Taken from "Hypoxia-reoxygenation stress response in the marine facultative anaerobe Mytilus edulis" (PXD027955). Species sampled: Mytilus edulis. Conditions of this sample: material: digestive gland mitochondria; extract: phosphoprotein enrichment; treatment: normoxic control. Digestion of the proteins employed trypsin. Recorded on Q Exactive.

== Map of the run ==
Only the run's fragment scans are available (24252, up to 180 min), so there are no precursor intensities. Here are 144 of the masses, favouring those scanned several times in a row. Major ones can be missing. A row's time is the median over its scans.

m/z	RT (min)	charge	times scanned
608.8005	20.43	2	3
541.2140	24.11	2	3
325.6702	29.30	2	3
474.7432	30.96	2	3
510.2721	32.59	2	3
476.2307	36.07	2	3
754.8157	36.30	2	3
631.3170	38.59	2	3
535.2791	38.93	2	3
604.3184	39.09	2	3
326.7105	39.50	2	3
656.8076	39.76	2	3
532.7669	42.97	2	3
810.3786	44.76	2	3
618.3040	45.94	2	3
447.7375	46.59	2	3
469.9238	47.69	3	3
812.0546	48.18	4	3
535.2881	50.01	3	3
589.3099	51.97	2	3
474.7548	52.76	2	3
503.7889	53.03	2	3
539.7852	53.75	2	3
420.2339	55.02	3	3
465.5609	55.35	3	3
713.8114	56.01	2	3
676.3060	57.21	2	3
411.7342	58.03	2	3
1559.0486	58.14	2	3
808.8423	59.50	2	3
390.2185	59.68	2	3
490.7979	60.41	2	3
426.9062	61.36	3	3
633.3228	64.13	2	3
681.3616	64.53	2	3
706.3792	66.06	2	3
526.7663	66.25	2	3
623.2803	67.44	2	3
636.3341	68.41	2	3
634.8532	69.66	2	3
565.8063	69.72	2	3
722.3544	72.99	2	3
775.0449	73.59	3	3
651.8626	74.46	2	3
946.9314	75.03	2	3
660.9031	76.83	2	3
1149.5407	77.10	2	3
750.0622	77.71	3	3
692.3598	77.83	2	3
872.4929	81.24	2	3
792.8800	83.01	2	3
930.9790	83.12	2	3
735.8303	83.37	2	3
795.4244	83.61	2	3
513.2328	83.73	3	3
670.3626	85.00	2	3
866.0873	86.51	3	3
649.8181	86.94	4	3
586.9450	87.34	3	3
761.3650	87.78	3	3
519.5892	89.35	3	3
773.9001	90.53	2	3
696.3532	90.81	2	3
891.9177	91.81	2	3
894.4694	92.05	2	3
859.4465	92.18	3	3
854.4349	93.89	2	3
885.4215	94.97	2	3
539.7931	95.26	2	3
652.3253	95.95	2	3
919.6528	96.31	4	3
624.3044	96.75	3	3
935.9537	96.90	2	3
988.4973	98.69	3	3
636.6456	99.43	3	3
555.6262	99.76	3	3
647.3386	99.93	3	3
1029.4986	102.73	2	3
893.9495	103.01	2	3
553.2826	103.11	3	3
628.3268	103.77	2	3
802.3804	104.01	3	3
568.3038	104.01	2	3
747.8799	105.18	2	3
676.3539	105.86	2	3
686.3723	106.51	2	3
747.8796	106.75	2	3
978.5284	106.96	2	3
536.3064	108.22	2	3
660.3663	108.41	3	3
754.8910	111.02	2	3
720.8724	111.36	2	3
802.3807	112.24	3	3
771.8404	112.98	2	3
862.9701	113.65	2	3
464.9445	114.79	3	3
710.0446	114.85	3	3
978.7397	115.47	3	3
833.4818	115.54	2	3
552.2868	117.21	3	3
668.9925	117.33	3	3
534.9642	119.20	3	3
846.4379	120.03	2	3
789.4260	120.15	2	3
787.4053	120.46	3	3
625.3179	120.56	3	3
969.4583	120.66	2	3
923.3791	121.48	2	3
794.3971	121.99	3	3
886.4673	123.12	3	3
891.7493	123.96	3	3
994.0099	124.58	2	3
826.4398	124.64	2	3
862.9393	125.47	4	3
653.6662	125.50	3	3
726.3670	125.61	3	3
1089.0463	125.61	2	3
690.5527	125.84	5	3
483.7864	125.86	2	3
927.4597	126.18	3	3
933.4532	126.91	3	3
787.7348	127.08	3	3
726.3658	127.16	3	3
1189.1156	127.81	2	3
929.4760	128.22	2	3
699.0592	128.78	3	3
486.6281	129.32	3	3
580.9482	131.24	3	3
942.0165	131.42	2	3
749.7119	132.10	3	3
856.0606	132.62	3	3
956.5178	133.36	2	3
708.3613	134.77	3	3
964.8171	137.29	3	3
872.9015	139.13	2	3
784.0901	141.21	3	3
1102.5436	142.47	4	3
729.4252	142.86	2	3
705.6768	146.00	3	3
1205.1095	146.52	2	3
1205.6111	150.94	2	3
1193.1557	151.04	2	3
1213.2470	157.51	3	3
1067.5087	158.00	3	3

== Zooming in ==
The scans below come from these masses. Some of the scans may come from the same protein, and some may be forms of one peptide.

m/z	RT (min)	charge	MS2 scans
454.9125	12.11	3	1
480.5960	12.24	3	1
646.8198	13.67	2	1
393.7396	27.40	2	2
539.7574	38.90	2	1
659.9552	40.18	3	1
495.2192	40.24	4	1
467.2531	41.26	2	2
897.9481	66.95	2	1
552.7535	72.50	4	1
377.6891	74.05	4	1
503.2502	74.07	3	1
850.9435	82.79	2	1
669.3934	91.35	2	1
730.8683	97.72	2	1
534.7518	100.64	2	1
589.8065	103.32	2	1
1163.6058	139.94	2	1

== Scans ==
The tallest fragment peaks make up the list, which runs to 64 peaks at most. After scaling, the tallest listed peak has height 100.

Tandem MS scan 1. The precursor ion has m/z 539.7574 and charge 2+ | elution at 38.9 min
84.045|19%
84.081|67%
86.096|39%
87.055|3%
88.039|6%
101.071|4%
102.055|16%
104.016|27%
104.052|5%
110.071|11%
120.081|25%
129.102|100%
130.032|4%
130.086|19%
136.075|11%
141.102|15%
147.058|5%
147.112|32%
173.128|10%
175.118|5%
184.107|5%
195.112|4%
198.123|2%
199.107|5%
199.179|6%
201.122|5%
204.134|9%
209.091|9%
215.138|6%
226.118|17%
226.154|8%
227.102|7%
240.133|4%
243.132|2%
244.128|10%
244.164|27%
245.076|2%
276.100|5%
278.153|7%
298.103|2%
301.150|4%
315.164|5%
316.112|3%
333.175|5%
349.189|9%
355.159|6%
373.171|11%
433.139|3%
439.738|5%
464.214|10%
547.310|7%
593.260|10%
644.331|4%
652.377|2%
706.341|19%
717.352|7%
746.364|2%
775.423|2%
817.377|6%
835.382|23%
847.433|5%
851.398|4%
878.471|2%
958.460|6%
First choice: DKEIEDAMK
Certainty: 99%
Other candidates: none close
Source protein: Microtubule-associated protein futsch,Electromotor neuron-associated protein 2 (MEDL_48354, A0A8S3TQ29)
Ions assigned:
mz,ion
84.05,immonium E-H2O
84.08,immonium K-NH3
86.10,immonium L/I
88.04,a1
102.06,immonium E
104.05,immonium M
129.10,y1-H2O
130.09,y1-NH3
147.11,y1
226.12,b2-H2O
227.10,b2-NH3
244.13,b2
278.15,y2
298.10,EDA-H2O internal
316.11,EDA internal
349.19,y3
355.16,b3-H2O
373.17,b3
464.21,y4
593.26,y5
706.34,y6
817.38,y7-H2O
835.38,y7

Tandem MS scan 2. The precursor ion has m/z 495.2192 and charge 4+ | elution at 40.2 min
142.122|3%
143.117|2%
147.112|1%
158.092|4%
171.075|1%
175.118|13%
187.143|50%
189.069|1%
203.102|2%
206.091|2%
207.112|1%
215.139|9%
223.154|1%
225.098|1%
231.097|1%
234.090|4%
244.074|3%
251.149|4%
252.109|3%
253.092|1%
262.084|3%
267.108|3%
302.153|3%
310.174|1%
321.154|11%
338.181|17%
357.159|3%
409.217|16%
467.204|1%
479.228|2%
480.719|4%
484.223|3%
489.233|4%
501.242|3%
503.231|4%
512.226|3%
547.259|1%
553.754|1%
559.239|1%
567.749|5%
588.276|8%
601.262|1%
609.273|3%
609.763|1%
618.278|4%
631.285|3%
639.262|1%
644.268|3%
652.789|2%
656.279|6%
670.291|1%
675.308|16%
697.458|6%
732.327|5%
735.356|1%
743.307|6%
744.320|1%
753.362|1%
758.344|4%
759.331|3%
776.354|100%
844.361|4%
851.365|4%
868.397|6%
First choice: C(cam)TIHLQDHETSC(cam)SAYR
Certainty: 99%
Other candidates: none close
Source protein: Microtubule-associated protein futsch,Electromotor neuron-associated protein 2 (MEDL_48354, A0A8S3TQ29)
Ions assigned:
mz,ion
158.09,y1-NH3
175.12,y1
234.09,a2
244.07,b2-H2O
262.08,b2
321.15,y2-NH3
338.18,y2
357.16,b3-H2O
409.22,y3
479.23,y4-NH3
503.23,b8(2+)
512.23,b4
559.24,b9-NH3(2+)
567.75,b9(2+)
609.27,b10-H2O(2+)
609.76,b10-NH3(2+)
618.28,b10(2+)
652.79,b11-H2O(2+)
656.28,y5
735.36,b6-H2O
743.31,y6
753.36,b6
844.36,y7
851.37,b7-NH3
868.40,b7
Likely co-fragmented peptide: TITSSYYR (2+, m/z 495.75): b2 215.14, y3 501.24, y4 588.28, y5 675.31, y6 776.35

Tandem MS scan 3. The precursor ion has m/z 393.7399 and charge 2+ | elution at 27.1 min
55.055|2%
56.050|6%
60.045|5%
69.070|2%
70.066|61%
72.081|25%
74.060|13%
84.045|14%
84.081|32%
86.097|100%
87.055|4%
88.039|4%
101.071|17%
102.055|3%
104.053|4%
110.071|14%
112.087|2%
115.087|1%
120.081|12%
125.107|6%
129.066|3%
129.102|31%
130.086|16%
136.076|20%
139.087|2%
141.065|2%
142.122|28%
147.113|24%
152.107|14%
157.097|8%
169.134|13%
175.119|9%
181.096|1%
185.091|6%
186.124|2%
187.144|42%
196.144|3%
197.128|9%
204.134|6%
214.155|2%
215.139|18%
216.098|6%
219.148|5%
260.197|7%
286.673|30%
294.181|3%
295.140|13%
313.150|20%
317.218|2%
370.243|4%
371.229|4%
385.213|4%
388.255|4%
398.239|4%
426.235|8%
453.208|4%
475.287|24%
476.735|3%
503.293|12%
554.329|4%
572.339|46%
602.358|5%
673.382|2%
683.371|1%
First choice: LTPSQLK
Certainty: 90%
Other candidates: ITPSQIK (5%); LTPSQIK (5%)
I/L variants: identical fragment masses.
Source protein: GCR1 (MEDL_28517, A0A8S3RYM9)
Ions assigned, taking the likeliest candidate:
mz,ion
60.05,immonium S
70.07,immonium P
74.06,immonium T
84.05,immonium Q-NH3
84.08,immonium K-NH3
86.10,immonium L/I
101.07,immonium Q
129.10,y1-H2O
130.09,y1-NH3
147.11,y1
157.10,PS-CO internal
185.09,PS internal
187.14,a2
197.13,b2-H2O
215.14,b2
216.10,SQ internal
260.20,y2
286.67,y5(2+)
294.18,b3-H2O
295.14,PSQ-H2O internal
313.15,PSQ internal
370.24,y3-H2O
371.23,y3-NH3
388.26,y3
426.24,PSQL internal
475.29,y4
554.33,y5-H2O
572.34,y5
673.38,y6

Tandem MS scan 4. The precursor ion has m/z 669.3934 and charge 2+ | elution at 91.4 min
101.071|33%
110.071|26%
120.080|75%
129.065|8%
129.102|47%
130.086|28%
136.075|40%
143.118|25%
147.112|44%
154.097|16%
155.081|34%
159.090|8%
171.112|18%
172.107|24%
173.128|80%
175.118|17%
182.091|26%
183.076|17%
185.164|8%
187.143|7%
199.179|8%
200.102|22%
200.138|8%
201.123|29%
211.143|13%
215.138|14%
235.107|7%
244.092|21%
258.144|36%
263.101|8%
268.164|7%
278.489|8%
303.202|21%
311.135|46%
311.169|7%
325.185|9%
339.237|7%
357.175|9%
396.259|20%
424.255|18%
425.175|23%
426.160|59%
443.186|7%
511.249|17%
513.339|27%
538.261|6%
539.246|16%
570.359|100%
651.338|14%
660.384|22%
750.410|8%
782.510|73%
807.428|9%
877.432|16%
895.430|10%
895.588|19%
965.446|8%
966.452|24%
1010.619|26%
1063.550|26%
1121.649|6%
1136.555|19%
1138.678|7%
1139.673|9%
First choice: QAQDILVGPLGVK
Certainty: 99%
Other candidates: none close
Source protein: Glycogen debranching enzyme (MEDL_17032, A0A8S3R488)
Ions assigned:
mz,ion
101.07,a1
129.10,y1-H2O
130.09,y1-NH3
143.12,LG-CO internal
147.11,y1
155.08,GP internal
171.11,LG internal
172.11,a2
182.09,b2-H2O
183.08,b2-NH3
200.10,b2
211.14,PL internal
244.09,QD internal
268.16,GPL internal
303.20,y3
311.14,b3-NH3
325.19,GPLG internal
357.18,QDI internal
425.18,b4-H2O
426.16,b4-NH3
443.19,b4
513.34,y5
538.26,b5-H2O
539.25,b5-NH3
570.36,y6
651.34,b6-H2O
660.38,prec-H2O(2+)
750.41,b7-H2O
782.51,y8
807.43,b8-H2O
895.59,y9
1010.62,y10
1121.65,y11-NH3
1138.68,y11
1139.67,y11 M+1

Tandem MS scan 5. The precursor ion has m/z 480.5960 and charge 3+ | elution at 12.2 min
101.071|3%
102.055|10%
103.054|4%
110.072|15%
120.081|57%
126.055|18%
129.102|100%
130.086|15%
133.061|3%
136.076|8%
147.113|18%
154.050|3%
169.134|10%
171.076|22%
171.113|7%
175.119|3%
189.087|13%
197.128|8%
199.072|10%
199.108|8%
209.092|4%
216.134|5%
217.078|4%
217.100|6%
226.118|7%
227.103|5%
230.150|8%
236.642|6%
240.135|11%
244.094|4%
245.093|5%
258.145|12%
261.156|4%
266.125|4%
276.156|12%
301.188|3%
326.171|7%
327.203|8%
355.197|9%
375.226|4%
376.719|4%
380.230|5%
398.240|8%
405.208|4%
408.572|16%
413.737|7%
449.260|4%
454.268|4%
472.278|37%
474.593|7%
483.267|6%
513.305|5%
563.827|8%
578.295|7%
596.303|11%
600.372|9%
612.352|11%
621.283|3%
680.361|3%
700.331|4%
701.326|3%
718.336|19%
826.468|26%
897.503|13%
First choice: ESPTKAPEKPVEK
Certainty: 99%
Other candidates: none close
Source protein: Microtubule-associated protein futsch,Electromotor neuron-associated protein 2 (MEDL_48354, A0A8S3TQ29)
Ions assigned:
mz,ion
102.06,a1
129.10,y1-H2O
130.09,y1-NH3
147.11,y1
189.09,a2
199.07,b2-H2O
217.08,b2
236.64,y4(2+)
258.15,y2-H2O
276.16,y2
301.19,TKA internal
326.17,PVE internal
327.20,PTK internal
355.20,PEK internal
375.23,y3
398.24,PTKA internal
408.57,y11(3+)
413.74,y7(2+)
449.26,y8(2+)
454.27,y4-H2O
472.28,y4
474.59,prec-H2O(3+)
513.31,y9(2+)
563.83,y10(2+)
596.30,b6-H2O
600.37,y5
612.35,y11(2+)
680.36,PEKPVE internal
826.47,y7
897.50,y8

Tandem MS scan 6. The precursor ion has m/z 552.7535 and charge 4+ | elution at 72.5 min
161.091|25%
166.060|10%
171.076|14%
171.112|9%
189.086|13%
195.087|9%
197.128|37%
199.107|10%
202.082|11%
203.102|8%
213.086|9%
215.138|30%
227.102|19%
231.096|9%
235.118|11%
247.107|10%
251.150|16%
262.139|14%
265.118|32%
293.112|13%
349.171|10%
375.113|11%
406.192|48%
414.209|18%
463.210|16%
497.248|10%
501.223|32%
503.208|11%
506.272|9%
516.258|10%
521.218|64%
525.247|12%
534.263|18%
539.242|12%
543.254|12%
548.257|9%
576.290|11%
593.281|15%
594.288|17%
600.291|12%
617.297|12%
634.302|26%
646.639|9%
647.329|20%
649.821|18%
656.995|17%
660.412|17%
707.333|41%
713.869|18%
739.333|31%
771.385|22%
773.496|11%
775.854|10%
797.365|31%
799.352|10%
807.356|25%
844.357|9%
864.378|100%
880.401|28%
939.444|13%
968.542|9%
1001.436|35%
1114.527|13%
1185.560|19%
First choice: STEYIHPEIGHM(ox)YLN(deam)GSDK
Certainty: 95%
Other candidates: none close
Source protein: Microtubule-associated protein futsch,Electromotor neuron-associated protein 2 (MEDL_48354, A0A8S3TQ29)
Ions assigned:
mz,ion
161.09,a2
171.08,b2-H2O
189.09,b2
195.09,y4-NH3(2+)
262.14,y2
349.17,y3
375.11,N(deam)GSD internal
406.19,y4
414.21,YIH internal
503.21,y5-H2O
521.22,y5
534.26,PEIGH internal
543.25,EYIH internal
634.30,y6
707.33,y13-CH4SO(2+)
739.33,y13(2+)
797.37,y7
799.35,y14-NH3(2+)
880.40,y8-CH4SO

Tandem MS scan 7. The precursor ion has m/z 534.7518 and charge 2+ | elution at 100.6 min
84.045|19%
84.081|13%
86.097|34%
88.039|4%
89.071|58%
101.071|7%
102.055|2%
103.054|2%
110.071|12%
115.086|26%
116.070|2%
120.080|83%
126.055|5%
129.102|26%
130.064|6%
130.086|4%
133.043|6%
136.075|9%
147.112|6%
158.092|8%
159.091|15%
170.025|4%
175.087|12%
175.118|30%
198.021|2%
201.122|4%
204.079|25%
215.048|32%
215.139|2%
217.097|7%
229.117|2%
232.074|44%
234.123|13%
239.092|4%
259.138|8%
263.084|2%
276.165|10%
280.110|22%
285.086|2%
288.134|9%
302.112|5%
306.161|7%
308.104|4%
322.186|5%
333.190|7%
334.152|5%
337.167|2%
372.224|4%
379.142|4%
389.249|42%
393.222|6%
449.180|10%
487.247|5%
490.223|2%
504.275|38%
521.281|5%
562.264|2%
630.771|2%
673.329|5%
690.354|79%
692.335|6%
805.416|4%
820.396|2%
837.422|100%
First choice: AC(cam)FWDLTR
Certainty: 99%
Other candidates: none close
Source protein: Microtubule-associated protein futsch,Electromotor neuron-associated protein 2 (MEDL_48354, A0A8S3TQ29)
Ions assigned:
mz,ion
86.10,immonium L/I
88.04,immonium D
120.08,immonium F
133.04,immonium C(cam)
158.09,y1-NH3
159.09,immonium W
175.12,y1
201.12,DL-CO internal
204.08,a2
215.14,LT internal
229.12,DL internal
232.07,b2
259.14,y2-NH3
276.17,y2
280.11,C(cam)F-CO internal
302.11,WD internal
306.16,FW-CO internal
308.10,C(cam)F internal
334.15,FW internal
337.17,y5-NH3(2+)
372.22,y3-NH3
379.14,b3
389.25,y3
449.18,FWD internal
487.25,y4-NH3
490.22,y7-H2O(2+)
504.28,y4
562.26,FWDL internal
673.33,y5-NH3
690.35,y5
820.40,y6-NH3
837.42,y6

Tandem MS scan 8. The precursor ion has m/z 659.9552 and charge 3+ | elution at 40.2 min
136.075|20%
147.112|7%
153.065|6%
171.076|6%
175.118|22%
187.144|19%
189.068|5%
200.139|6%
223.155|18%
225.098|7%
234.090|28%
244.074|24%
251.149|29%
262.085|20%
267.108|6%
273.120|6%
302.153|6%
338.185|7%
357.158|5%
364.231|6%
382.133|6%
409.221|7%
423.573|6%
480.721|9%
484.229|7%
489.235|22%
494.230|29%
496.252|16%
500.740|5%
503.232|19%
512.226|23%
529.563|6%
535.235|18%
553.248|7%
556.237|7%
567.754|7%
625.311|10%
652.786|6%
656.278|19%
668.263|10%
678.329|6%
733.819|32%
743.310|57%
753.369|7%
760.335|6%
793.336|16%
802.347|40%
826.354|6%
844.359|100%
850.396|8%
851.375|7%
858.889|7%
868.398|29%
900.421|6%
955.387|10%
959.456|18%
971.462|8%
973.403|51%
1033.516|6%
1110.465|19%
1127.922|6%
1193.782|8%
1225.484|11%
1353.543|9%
Same neutral mass as scan 2, at another charge and at about the same time. Recurring here: scan 2's b8(2+), b9(2+), y1, y2, y3, y5, y6 and y7.
First choice: C(cam)TIHLQDHETSC(cam)SAYR
Certainty: 99%
Other candidates: none close
Source protein: Microtubule-associated protein futsch,Electromotor neuron-associated protein 2 (MEDL_48354, A0A8S3TQ29)
Ions assigned:
mz,ion
136.08,immonium Y
175.12,y1
223.16,IH-CO internal
234.09,a2
244.07,b2-H2O
251.15,IH internal
262.09,b2
267.11,HE internal
338.19,y2
357.16,b3-H2O
364.23,IHL internal
382.13,DHE internal
409.22,y3
484.23,a4
494.23,b8-H2O(2+)
496.25,y4
503.23,b8(2+)
512.23,b4
535.24,y13(3+)
567.75,b9(2+)
625.31,b5
652.79,b11-H2O(2+)
656.28,y5
668.26,y11-H2O(2+)
733.82,y12(2+)
743.31,y6
753.37,b6
793.34,y13-H2O(2+)
802.35,y13(2+)
826.35,y7-H2O
844.36,y7
850.40,b7-H2O
851.38,b7-NH3
858.89,y14(2+)
868.40,b7
900.42,y15-H2O(2+)
955.39,y8-H2O
973.40,y8
1110.47,y9
1225.48,y10
1353.54,y11

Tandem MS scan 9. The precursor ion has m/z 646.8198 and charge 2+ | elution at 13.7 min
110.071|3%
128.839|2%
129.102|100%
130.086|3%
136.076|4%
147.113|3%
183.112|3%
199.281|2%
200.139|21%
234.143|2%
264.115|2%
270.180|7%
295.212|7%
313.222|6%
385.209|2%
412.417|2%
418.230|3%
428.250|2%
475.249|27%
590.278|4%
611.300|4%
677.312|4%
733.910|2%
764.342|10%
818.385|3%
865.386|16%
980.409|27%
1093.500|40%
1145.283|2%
First choice: AKLDTSSN(deam)GPSSK
Certainty: 99%
Other candidates: none close
Source protein: Microtubule-associated protein futsch,Electromotor neuron-associated protein 2 (MEDL_48354, A0A8S3TQ29)
Ions assigned:
mz,ion
129.10,y1-H2O
130.09,y1-NH3
147.11,y1
183.11,b2-NH3
200.14,b2
234.14,y2
295.21,b3-H2O
313.22,b3
418.23,y4
428.25,b4
475.25,y5
590.28,y6
611.30,y12(2+)
677.31,y7
764.34,y8
818.39,b8
865.39,y9
980.41,y10
1093.50,y11

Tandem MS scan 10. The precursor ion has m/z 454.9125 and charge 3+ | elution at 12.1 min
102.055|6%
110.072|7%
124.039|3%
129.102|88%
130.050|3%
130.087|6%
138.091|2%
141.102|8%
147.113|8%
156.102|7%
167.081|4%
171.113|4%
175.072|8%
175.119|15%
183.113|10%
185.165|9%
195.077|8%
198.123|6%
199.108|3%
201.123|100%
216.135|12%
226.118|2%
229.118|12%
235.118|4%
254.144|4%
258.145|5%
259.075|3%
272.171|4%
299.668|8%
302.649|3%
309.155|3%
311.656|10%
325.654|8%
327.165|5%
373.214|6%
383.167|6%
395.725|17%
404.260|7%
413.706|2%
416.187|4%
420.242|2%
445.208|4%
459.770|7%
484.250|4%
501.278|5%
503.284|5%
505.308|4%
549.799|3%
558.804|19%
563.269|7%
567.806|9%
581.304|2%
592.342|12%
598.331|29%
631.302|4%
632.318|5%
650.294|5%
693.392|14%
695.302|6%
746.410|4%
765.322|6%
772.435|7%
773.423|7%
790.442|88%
First choice: DLESKPTSTTKR
Certainty: 99%
Other candidates: none close
Source protein: Microtubule-associated protein futsch,Electromotor neuron-associated protein 2 (MEDL_48354, A0A8S3TQ29)
Ions assigned:
mz,ion
102.06,immonium E
171.11,PT-CO internal
175.12,y1
198.12,SK-H2O internal
199.11,PT internal
201.12,a2
216.14,SK internal
229.12,b2
327.17,b6-NH3(2+)
395.73,y7(2+)
404.26,y3
459.77,y8(2+)
503.28,y9(2+)
505.31,y4
558.80,y10-H2O(2+)
567.81,y10(2+)
592.34,y5
693.39,y6
772.44,y7-H2O
773.42,y7-NH3
790.44,y7

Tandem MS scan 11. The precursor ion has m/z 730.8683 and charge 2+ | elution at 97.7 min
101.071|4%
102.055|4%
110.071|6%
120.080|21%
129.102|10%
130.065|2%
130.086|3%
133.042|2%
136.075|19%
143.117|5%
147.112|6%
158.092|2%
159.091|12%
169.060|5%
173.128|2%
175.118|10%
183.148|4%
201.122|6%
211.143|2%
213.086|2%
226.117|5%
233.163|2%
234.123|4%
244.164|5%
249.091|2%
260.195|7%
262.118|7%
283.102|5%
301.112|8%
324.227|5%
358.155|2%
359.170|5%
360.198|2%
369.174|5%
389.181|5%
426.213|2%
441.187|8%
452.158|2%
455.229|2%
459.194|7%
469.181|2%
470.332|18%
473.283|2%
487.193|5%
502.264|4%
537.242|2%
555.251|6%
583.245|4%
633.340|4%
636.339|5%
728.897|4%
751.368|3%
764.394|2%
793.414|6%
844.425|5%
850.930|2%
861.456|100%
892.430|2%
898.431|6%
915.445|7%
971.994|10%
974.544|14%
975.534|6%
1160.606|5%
First choice: EGNWLPQYIANR
Certainty: 99%
Other candidates: none close
Source protein: Glycogen debranching enzyme (MEDL_17032, A0A8S3R488)
Ions assigned:
mz,ion
101.07,immonium Q
102.06,a1
136.08,immonium Y
158.09,y1-NH3
159.09,immonium W
169.06,b2-H2O
175.12,y1
183.15,LP-CO internal
211.14,LP internal
226.12,PQ internal
283.10,b3-H2O
301.11,b3
360.20,y3
389.18,PQY internal
459.19,a4
469.18,b4-H2O
473.28,y4
487.19,b4
502.26,LPQY internal
583.25,b5-NH3
636.34,y5
764.39,y6
844.43,y7-NH3
861.46,y7
974.54,y8
1160.61,y9

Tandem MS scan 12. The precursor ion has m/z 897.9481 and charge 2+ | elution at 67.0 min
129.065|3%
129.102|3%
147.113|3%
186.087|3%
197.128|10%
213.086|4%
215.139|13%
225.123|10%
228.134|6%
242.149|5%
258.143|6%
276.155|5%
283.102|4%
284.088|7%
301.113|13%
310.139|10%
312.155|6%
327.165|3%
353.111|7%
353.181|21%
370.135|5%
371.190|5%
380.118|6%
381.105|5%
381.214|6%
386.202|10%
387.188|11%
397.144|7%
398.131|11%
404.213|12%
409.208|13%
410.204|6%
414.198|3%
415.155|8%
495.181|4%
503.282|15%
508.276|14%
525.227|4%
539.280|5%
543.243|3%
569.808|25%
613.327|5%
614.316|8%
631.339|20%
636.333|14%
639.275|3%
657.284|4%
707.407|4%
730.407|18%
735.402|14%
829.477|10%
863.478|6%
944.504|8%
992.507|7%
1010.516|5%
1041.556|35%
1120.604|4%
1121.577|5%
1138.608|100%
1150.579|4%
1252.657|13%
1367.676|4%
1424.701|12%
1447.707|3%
First choice: EIQGDNPPDVVQVQEK
Certainty: 99%
Other candidates: none close
Source protein: Microtubule-associated protein futsch,Electromotor neuron-associated protein 2 (MEDL_48354, A0A8S3TQ29)
Ions assigned:
mz,ion
129.10,y1-H2O
147.11,y1
186.09,QG internal
213.09,PD internal
215.14,a2
225.12,b2-H2O
228.13,VQ internal
242.15,IQ internal
258.14,y2-H2O
276.16,y2
301.11,QGD internal
310.14,PPD internal
312.16,PDV internal
353.18,b3-H2O
371.19,b3
386.20,y3-H2O
387.19,y3-NH3
404.21,y3
409.21,PPDV internal
410.20,b4-H2O
414.20,IQGD internal
415.16,QGDN internal
503.28,y4
508.28,PPDVV internal
525.23,b5-H2O
539.28,PDVVQ internal
543.24,b5
569.81,y10(2+)
613.33,y5-H2O
614.32,y5-NH3
631.34,y5
636.33,PPDVVQ internal
639.28,b6-H2O
657.28,b6
730.41,y6
829.48,y7
944.50,y8
1041.56,y9
1120.60,y10-H2O
1121.58,y10-NH3
1138.61,y10
1252.66,y11
1367.68,y12
1424.70,y13

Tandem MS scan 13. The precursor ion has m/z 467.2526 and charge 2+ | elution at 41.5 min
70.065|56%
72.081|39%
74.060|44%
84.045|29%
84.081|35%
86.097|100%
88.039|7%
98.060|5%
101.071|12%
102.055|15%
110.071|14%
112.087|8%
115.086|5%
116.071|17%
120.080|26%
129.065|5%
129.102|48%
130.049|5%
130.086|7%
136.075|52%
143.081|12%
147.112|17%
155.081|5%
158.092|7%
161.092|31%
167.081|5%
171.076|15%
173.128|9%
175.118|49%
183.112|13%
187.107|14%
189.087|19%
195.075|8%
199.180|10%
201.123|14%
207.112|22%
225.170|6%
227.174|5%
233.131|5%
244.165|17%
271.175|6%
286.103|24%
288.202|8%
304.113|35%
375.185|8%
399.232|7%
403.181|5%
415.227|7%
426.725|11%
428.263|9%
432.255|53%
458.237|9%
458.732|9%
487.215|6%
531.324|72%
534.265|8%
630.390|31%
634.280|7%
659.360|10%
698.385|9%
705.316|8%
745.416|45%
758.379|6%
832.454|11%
First choice: TSDVVGSIR
Certainty: 99%
Other candidates: none close
Source protein: Microtubule-associated protein futsch,Electromotor neuron-associated protein 2 (MEDL_48354, A0A8S3TQ29)
Ions assigned:
mz,ion
72.08,immonium V
74.06,a1
86.10,immonium L/I
88.04,immonium D
112.09,immonium R-NH3
158.09,y1-NH3
161.09,a2
171.08,b2-H2O
173.13,SI-CO internal
175.12,y1
183.11,SI-H2O internal
189.09,b2
201.12,SI internal
271.18,y2-NH3
286.10,b3-H2O
288.20,y2
304.11,b3
375.19,a4
403.18,b4
415.23,y4-NH3
432.26,y4
531.32,y5
630.39,y6
745.42,y7
832.45,y8

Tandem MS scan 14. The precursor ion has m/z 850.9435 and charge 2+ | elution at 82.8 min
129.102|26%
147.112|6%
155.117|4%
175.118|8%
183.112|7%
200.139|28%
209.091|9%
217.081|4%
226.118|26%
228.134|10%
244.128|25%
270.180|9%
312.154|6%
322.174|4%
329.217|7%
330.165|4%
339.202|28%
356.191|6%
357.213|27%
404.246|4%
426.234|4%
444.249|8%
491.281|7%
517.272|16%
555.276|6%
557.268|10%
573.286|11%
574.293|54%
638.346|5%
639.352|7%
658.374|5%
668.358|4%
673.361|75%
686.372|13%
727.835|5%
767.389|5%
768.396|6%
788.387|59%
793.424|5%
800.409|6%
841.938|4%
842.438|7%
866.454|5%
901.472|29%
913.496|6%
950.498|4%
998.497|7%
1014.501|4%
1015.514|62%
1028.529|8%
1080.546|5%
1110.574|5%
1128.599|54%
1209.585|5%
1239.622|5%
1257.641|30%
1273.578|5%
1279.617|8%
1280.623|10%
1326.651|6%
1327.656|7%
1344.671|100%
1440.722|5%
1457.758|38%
First choice: DKLSELNIDVGPSASR
Certainty: 99%
Other candidates: none close
Source protein: Microtubule-associated protein futsch,Electromotor neuron-associated protein 2 (MEDL_48354, A0A8S3TQ29)
Ions assigned:
mz,ion
175.12,y1
217.08,SE internal
226.12,b2-H2O
244.13,b2
312.15,LSE-H2O internal
329.22,a3
330.17,LSE internal
339.20,b3-H2O
357.21,b3
426.23,b4-H2O
444.25,b4
517.27,y5
555.28,b5-H2O
557.27,y6-NH3
573.29,b5
574.29,y6
658.37,a6
668.36,b6-H2O
673.36,y7
686.37,b6
788.39,y8
793.42,y15(2+)
800.41,b7
841.94,prec-H2O(2+)
842.44,prec-H2O(2+) M+1
901.47,y9
913.50,b8
1015.51,y10
1028.53,b9
1110.57,b10-NH3
1128.60,y11
1239.62,y12-H2O
1257.64,y12
1326.65,y13-H2O
1327.66,y13-NH3
1344.67,y13
1440.72,y14-NH3
1457.76,y14
Likely co-fragmented peptide: NIQAEEM(ox)VEFSSGLK (2+, m/z 849.41): y1 147.11, b2 228.13, b3 356.19, y4 404.25, y5 491.28, y6 638.35, y7 767.39, y8 866.45

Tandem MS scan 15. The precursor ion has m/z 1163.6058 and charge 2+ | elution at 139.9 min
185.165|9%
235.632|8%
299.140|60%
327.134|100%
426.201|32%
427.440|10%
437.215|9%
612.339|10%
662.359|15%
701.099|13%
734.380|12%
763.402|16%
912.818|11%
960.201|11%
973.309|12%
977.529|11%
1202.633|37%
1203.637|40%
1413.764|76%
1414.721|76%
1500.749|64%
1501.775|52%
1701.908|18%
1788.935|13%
First choice: YYVLSSLSPNPQTLTALMEAK
Certainty: 90%
Other candidates: none close
Source protein: Microtubule-associated protein futsch,Electromotor neuron-associated protein 2 (MEDL_48354, A0A8S3TQ29)
Ions assigned:
mz,ion
299.14,a2
327.13,b2
426.20,b3
437.22,PNPQ internal
662.36,y6
763.40,y7
977.53,y9
1202.63,y11
1203.64,y11 M+1
1413.76,y13
1500.75,y14

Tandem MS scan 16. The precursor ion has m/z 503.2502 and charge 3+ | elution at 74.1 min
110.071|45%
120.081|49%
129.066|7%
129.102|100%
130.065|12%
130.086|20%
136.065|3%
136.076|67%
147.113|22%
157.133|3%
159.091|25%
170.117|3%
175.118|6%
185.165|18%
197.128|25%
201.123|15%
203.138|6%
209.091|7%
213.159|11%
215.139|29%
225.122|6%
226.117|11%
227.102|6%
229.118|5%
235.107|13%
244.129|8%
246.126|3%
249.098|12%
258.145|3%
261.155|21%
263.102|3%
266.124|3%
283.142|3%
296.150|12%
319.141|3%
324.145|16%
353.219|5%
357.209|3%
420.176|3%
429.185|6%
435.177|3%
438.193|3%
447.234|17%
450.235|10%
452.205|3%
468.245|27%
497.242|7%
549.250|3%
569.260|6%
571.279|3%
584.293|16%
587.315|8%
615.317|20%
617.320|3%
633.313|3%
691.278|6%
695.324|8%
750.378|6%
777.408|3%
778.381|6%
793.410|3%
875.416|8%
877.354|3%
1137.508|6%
First choice: ELKDFYQHWNK
Certainty: 99%
Other candidates: none close
Source protein: Microtubule-associated protein futsch,Electromotor neuron-associated protein 2 (MEDL_48354, A0A8S3TQ29)
Ions assigned:
mz,ion
110.07,immonium H
120.08,immonium F
129.10,y1-H2O
130.09,y1-NH3
136.08,immonium Y
147.11,y1
159.09,immonium W
215.14,a2
225.12,b2-H2O
235.11,DF-CO internal
244.13,y2-NH3
261.16,y2
263.10,DF internal
266.12,QH internal
296.15,HW-CO internal
324.15,HW internal
353.22,b3-H2O
429.19,YQH internal
447.23,y3
452.21,QHW internal
468.25,b4-H2O
497.24,prec-H2O(3+)
569.26,y8(2+)
584.29,y4
615.32,b5-H2O
695.32,y5-NH3
778.38,b6-H2O
875.42,y6
1137.51,y8

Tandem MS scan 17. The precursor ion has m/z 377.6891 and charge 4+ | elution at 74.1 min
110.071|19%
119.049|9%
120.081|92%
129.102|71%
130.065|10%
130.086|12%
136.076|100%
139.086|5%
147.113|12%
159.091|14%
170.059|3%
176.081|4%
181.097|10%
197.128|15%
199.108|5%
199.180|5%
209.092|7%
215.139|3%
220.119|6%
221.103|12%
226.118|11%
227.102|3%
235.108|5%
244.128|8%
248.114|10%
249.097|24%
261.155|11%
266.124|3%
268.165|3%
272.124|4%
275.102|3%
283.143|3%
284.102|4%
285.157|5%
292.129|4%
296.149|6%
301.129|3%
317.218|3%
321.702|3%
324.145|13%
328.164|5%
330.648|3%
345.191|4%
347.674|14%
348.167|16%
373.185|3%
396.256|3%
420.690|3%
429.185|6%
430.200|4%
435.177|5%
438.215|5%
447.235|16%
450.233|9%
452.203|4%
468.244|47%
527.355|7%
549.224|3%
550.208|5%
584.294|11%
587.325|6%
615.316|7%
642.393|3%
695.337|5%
Same neutral mass as scan 16, in a different charge state and at about the same time. The peaks in common include scan 16's y1, y2, y3 and y4.
First choice: ELKDFYQHWNK
Certainty: 99%
Other candidates: none close
Source protein: Microtubule-associated protein futsch,Electromotor neuron-associated protein 2 (MEDL_48354, A0A8S3TQ29)
Ions assigned:
mz,ion
110.07,immonium H
120.08,immonium F
129.10,y1-H2O
130.09,y1-NH3
136.08,immonium Y
147.11,y1
159.09,immonium W
215.14,a2
244.13,y2-NH3
261.16,y2
266.12,QH internal
292.13,YQ internal
296.15,HW-CO internal
301.13,WN internal
324.15,HW internal
348.17,y5-NH3(2+)
373.19,prec-H2O(4+)
429.19,YQH internal
438.22,y6(2+)
447.24,y3
452.20,QHW internal
468.24,b4-H2O
584.29,y4
615.32,b5-H2O

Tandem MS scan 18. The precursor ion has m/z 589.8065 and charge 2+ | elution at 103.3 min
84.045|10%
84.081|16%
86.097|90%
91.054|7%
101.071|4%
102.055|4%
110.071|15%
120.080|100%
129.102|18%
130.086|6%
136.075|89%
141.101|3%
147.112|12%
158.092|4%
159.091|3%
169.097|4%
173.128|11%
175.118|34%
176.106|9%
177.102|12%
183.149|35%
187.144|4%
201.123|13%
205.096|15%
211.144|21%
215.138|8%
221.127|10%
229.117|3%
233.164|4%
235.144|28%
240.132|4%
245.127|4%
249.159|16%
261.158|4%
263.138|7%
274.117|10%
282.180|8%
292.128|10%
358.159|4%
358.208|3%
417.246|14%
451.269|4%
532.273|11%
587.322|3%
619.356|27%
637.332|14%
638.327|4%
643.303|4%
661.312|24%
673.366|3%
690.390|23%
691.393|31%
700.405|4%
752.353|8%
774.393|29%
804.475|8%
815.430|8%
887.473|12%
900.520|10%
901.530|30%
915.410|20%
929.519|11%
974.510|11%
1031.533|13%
First choice: FGSLLEDIER
Certainty: 99%
Other candidates: none close
Source protein: DNAH (MEDL_730, A0A8S3PPL8)
Ions assigned:
mz,ion
84.05,immonium E-H2O
86.10,immonium L/I
102.06,immonium E
120.08,immonium F
158.09,y1-NH3
175.12,y1
177.10,a2
205.10,b2
274.12,b3-H2O
292.13,b3
358.16,LED internal
417.25,y3
532.27,y4
643.30,y5-H2O
661.31,y5
774.39,y6
887.47,y7
974.51,y8
1031.53,y9

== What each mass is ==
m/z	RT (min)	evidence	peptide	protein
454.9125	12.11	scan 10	DLESKPTSTTKR	Microtubule-associated protein futsch,Electromotor neuron-associated protein 2 (A0A8S3TQ29)
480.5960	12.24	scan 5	ESPTKAPEKPVEK	Microtubule-associated protein futsch,Electromotor neuron-associated protein 2 (A0A8S3TQ29)
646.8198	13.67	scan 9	AKLDTSSN(deam)GPSSK	Microtubule-associated protein futsch,Electromotor neuron-associated protein 2 (A0A8S3TQ29)
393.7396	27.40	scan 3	LTPSQLK	GCR1 (A0A8S3RYM9)
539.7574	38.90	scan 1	DKEIEDAMK	Microtubule-associated protein futsch,Electromotor neuron-associated protein 2 (A0A8S3TQ29)
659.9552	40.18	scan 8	C(cam)TIHLQDHETSC(cam)SAYR	Microtubule-associated protein futsch,Electromotor neuron-associated protein 2 (A0A8S3TQ29)
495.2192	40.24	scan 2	C(cam)TIHLQDHETSC(cam)SAYR	Microtubule-associated protein futsch,Electromotor neuron-associated protein 2 (A0A8S3TQ29)
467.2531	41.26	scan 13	TSDVVGSIR	Microtubule-associated protein futsch,Electromotor neuron-associated protein 2 (A0A8S3TQ29)
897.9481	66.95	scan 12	EIQGDNPPDVVQVQEK	Microtubule-associated protein futsch,Electromotor neuron-associated protein 2 (A0A8S3TQ29)
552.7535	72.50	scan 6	STEYIHPEIGHM(ox)YLN(deam)GSDK	Microtubule-associated protein futsch,Electromotor neuron-associated protein 2 (A0A8S3TQ29)
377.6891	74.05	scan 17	ELKDFYQHWNK	Microtubule-associated protein futsch,Electromotor neuron-associated protein 2 (A0A8S3TQ29)
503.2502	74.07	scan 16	ELKDFYQHWNK	Microtubule-associated protein futsch,Electromotor neuron-associated protein 2 (A0A8S3TQ29)
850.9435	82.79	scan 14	DKLSELNIDVGPSASR	Microtubule-associated protein futsch,Electromotor neuron-associated protein 2 (A0A8S3TQ29)
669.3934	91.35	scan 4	QAQDILVGPLGVK	Glycogen debranching enzyme (A0A8S3R488)
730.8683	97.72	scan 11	EGNWLPQYIANR	Glycogen debranching enzyme (A0A8S3R488)
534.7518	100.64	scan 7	AC(cam)FWDLTR	Microtubule-associated protein futsch,Electromotor neuron-associated protein 2 (A0A8S3TQ29)
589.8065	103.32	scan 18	FGSLLEDIER	DNAH (A0A8S3PPL8)
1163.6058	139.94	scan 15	YYVLSSLSPNPQTLTALMEAK	Microtubule-associated protein futsch,Electromotor neuron-associated protein 2 (A0A8S3TQ29)

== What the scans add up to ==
- Scans 1, 2, 5, 6, 7, 8, 9, 10, 12, 13, 14, 15, 16 and 17: 12 peptides of Microtubule-associated protein futsch,Electromotor neuron-associated protein 2 (MEDL_48354, A0A8S3TQ29). These scans cover residues 148-156, 226-234, 270-277, 306-324, 402-412, 482-493, 565-577, 893-908, 1239-1251, 1329-1349 and 1379-1410 of its 1413 residues.
- Scans 4 and 11: 2 peptides of Glycogen debranching enzyme (MEDL_17032, A0A8S3R488). These scans cover residues 895-906 and 1332-1344 of its 1491 residues.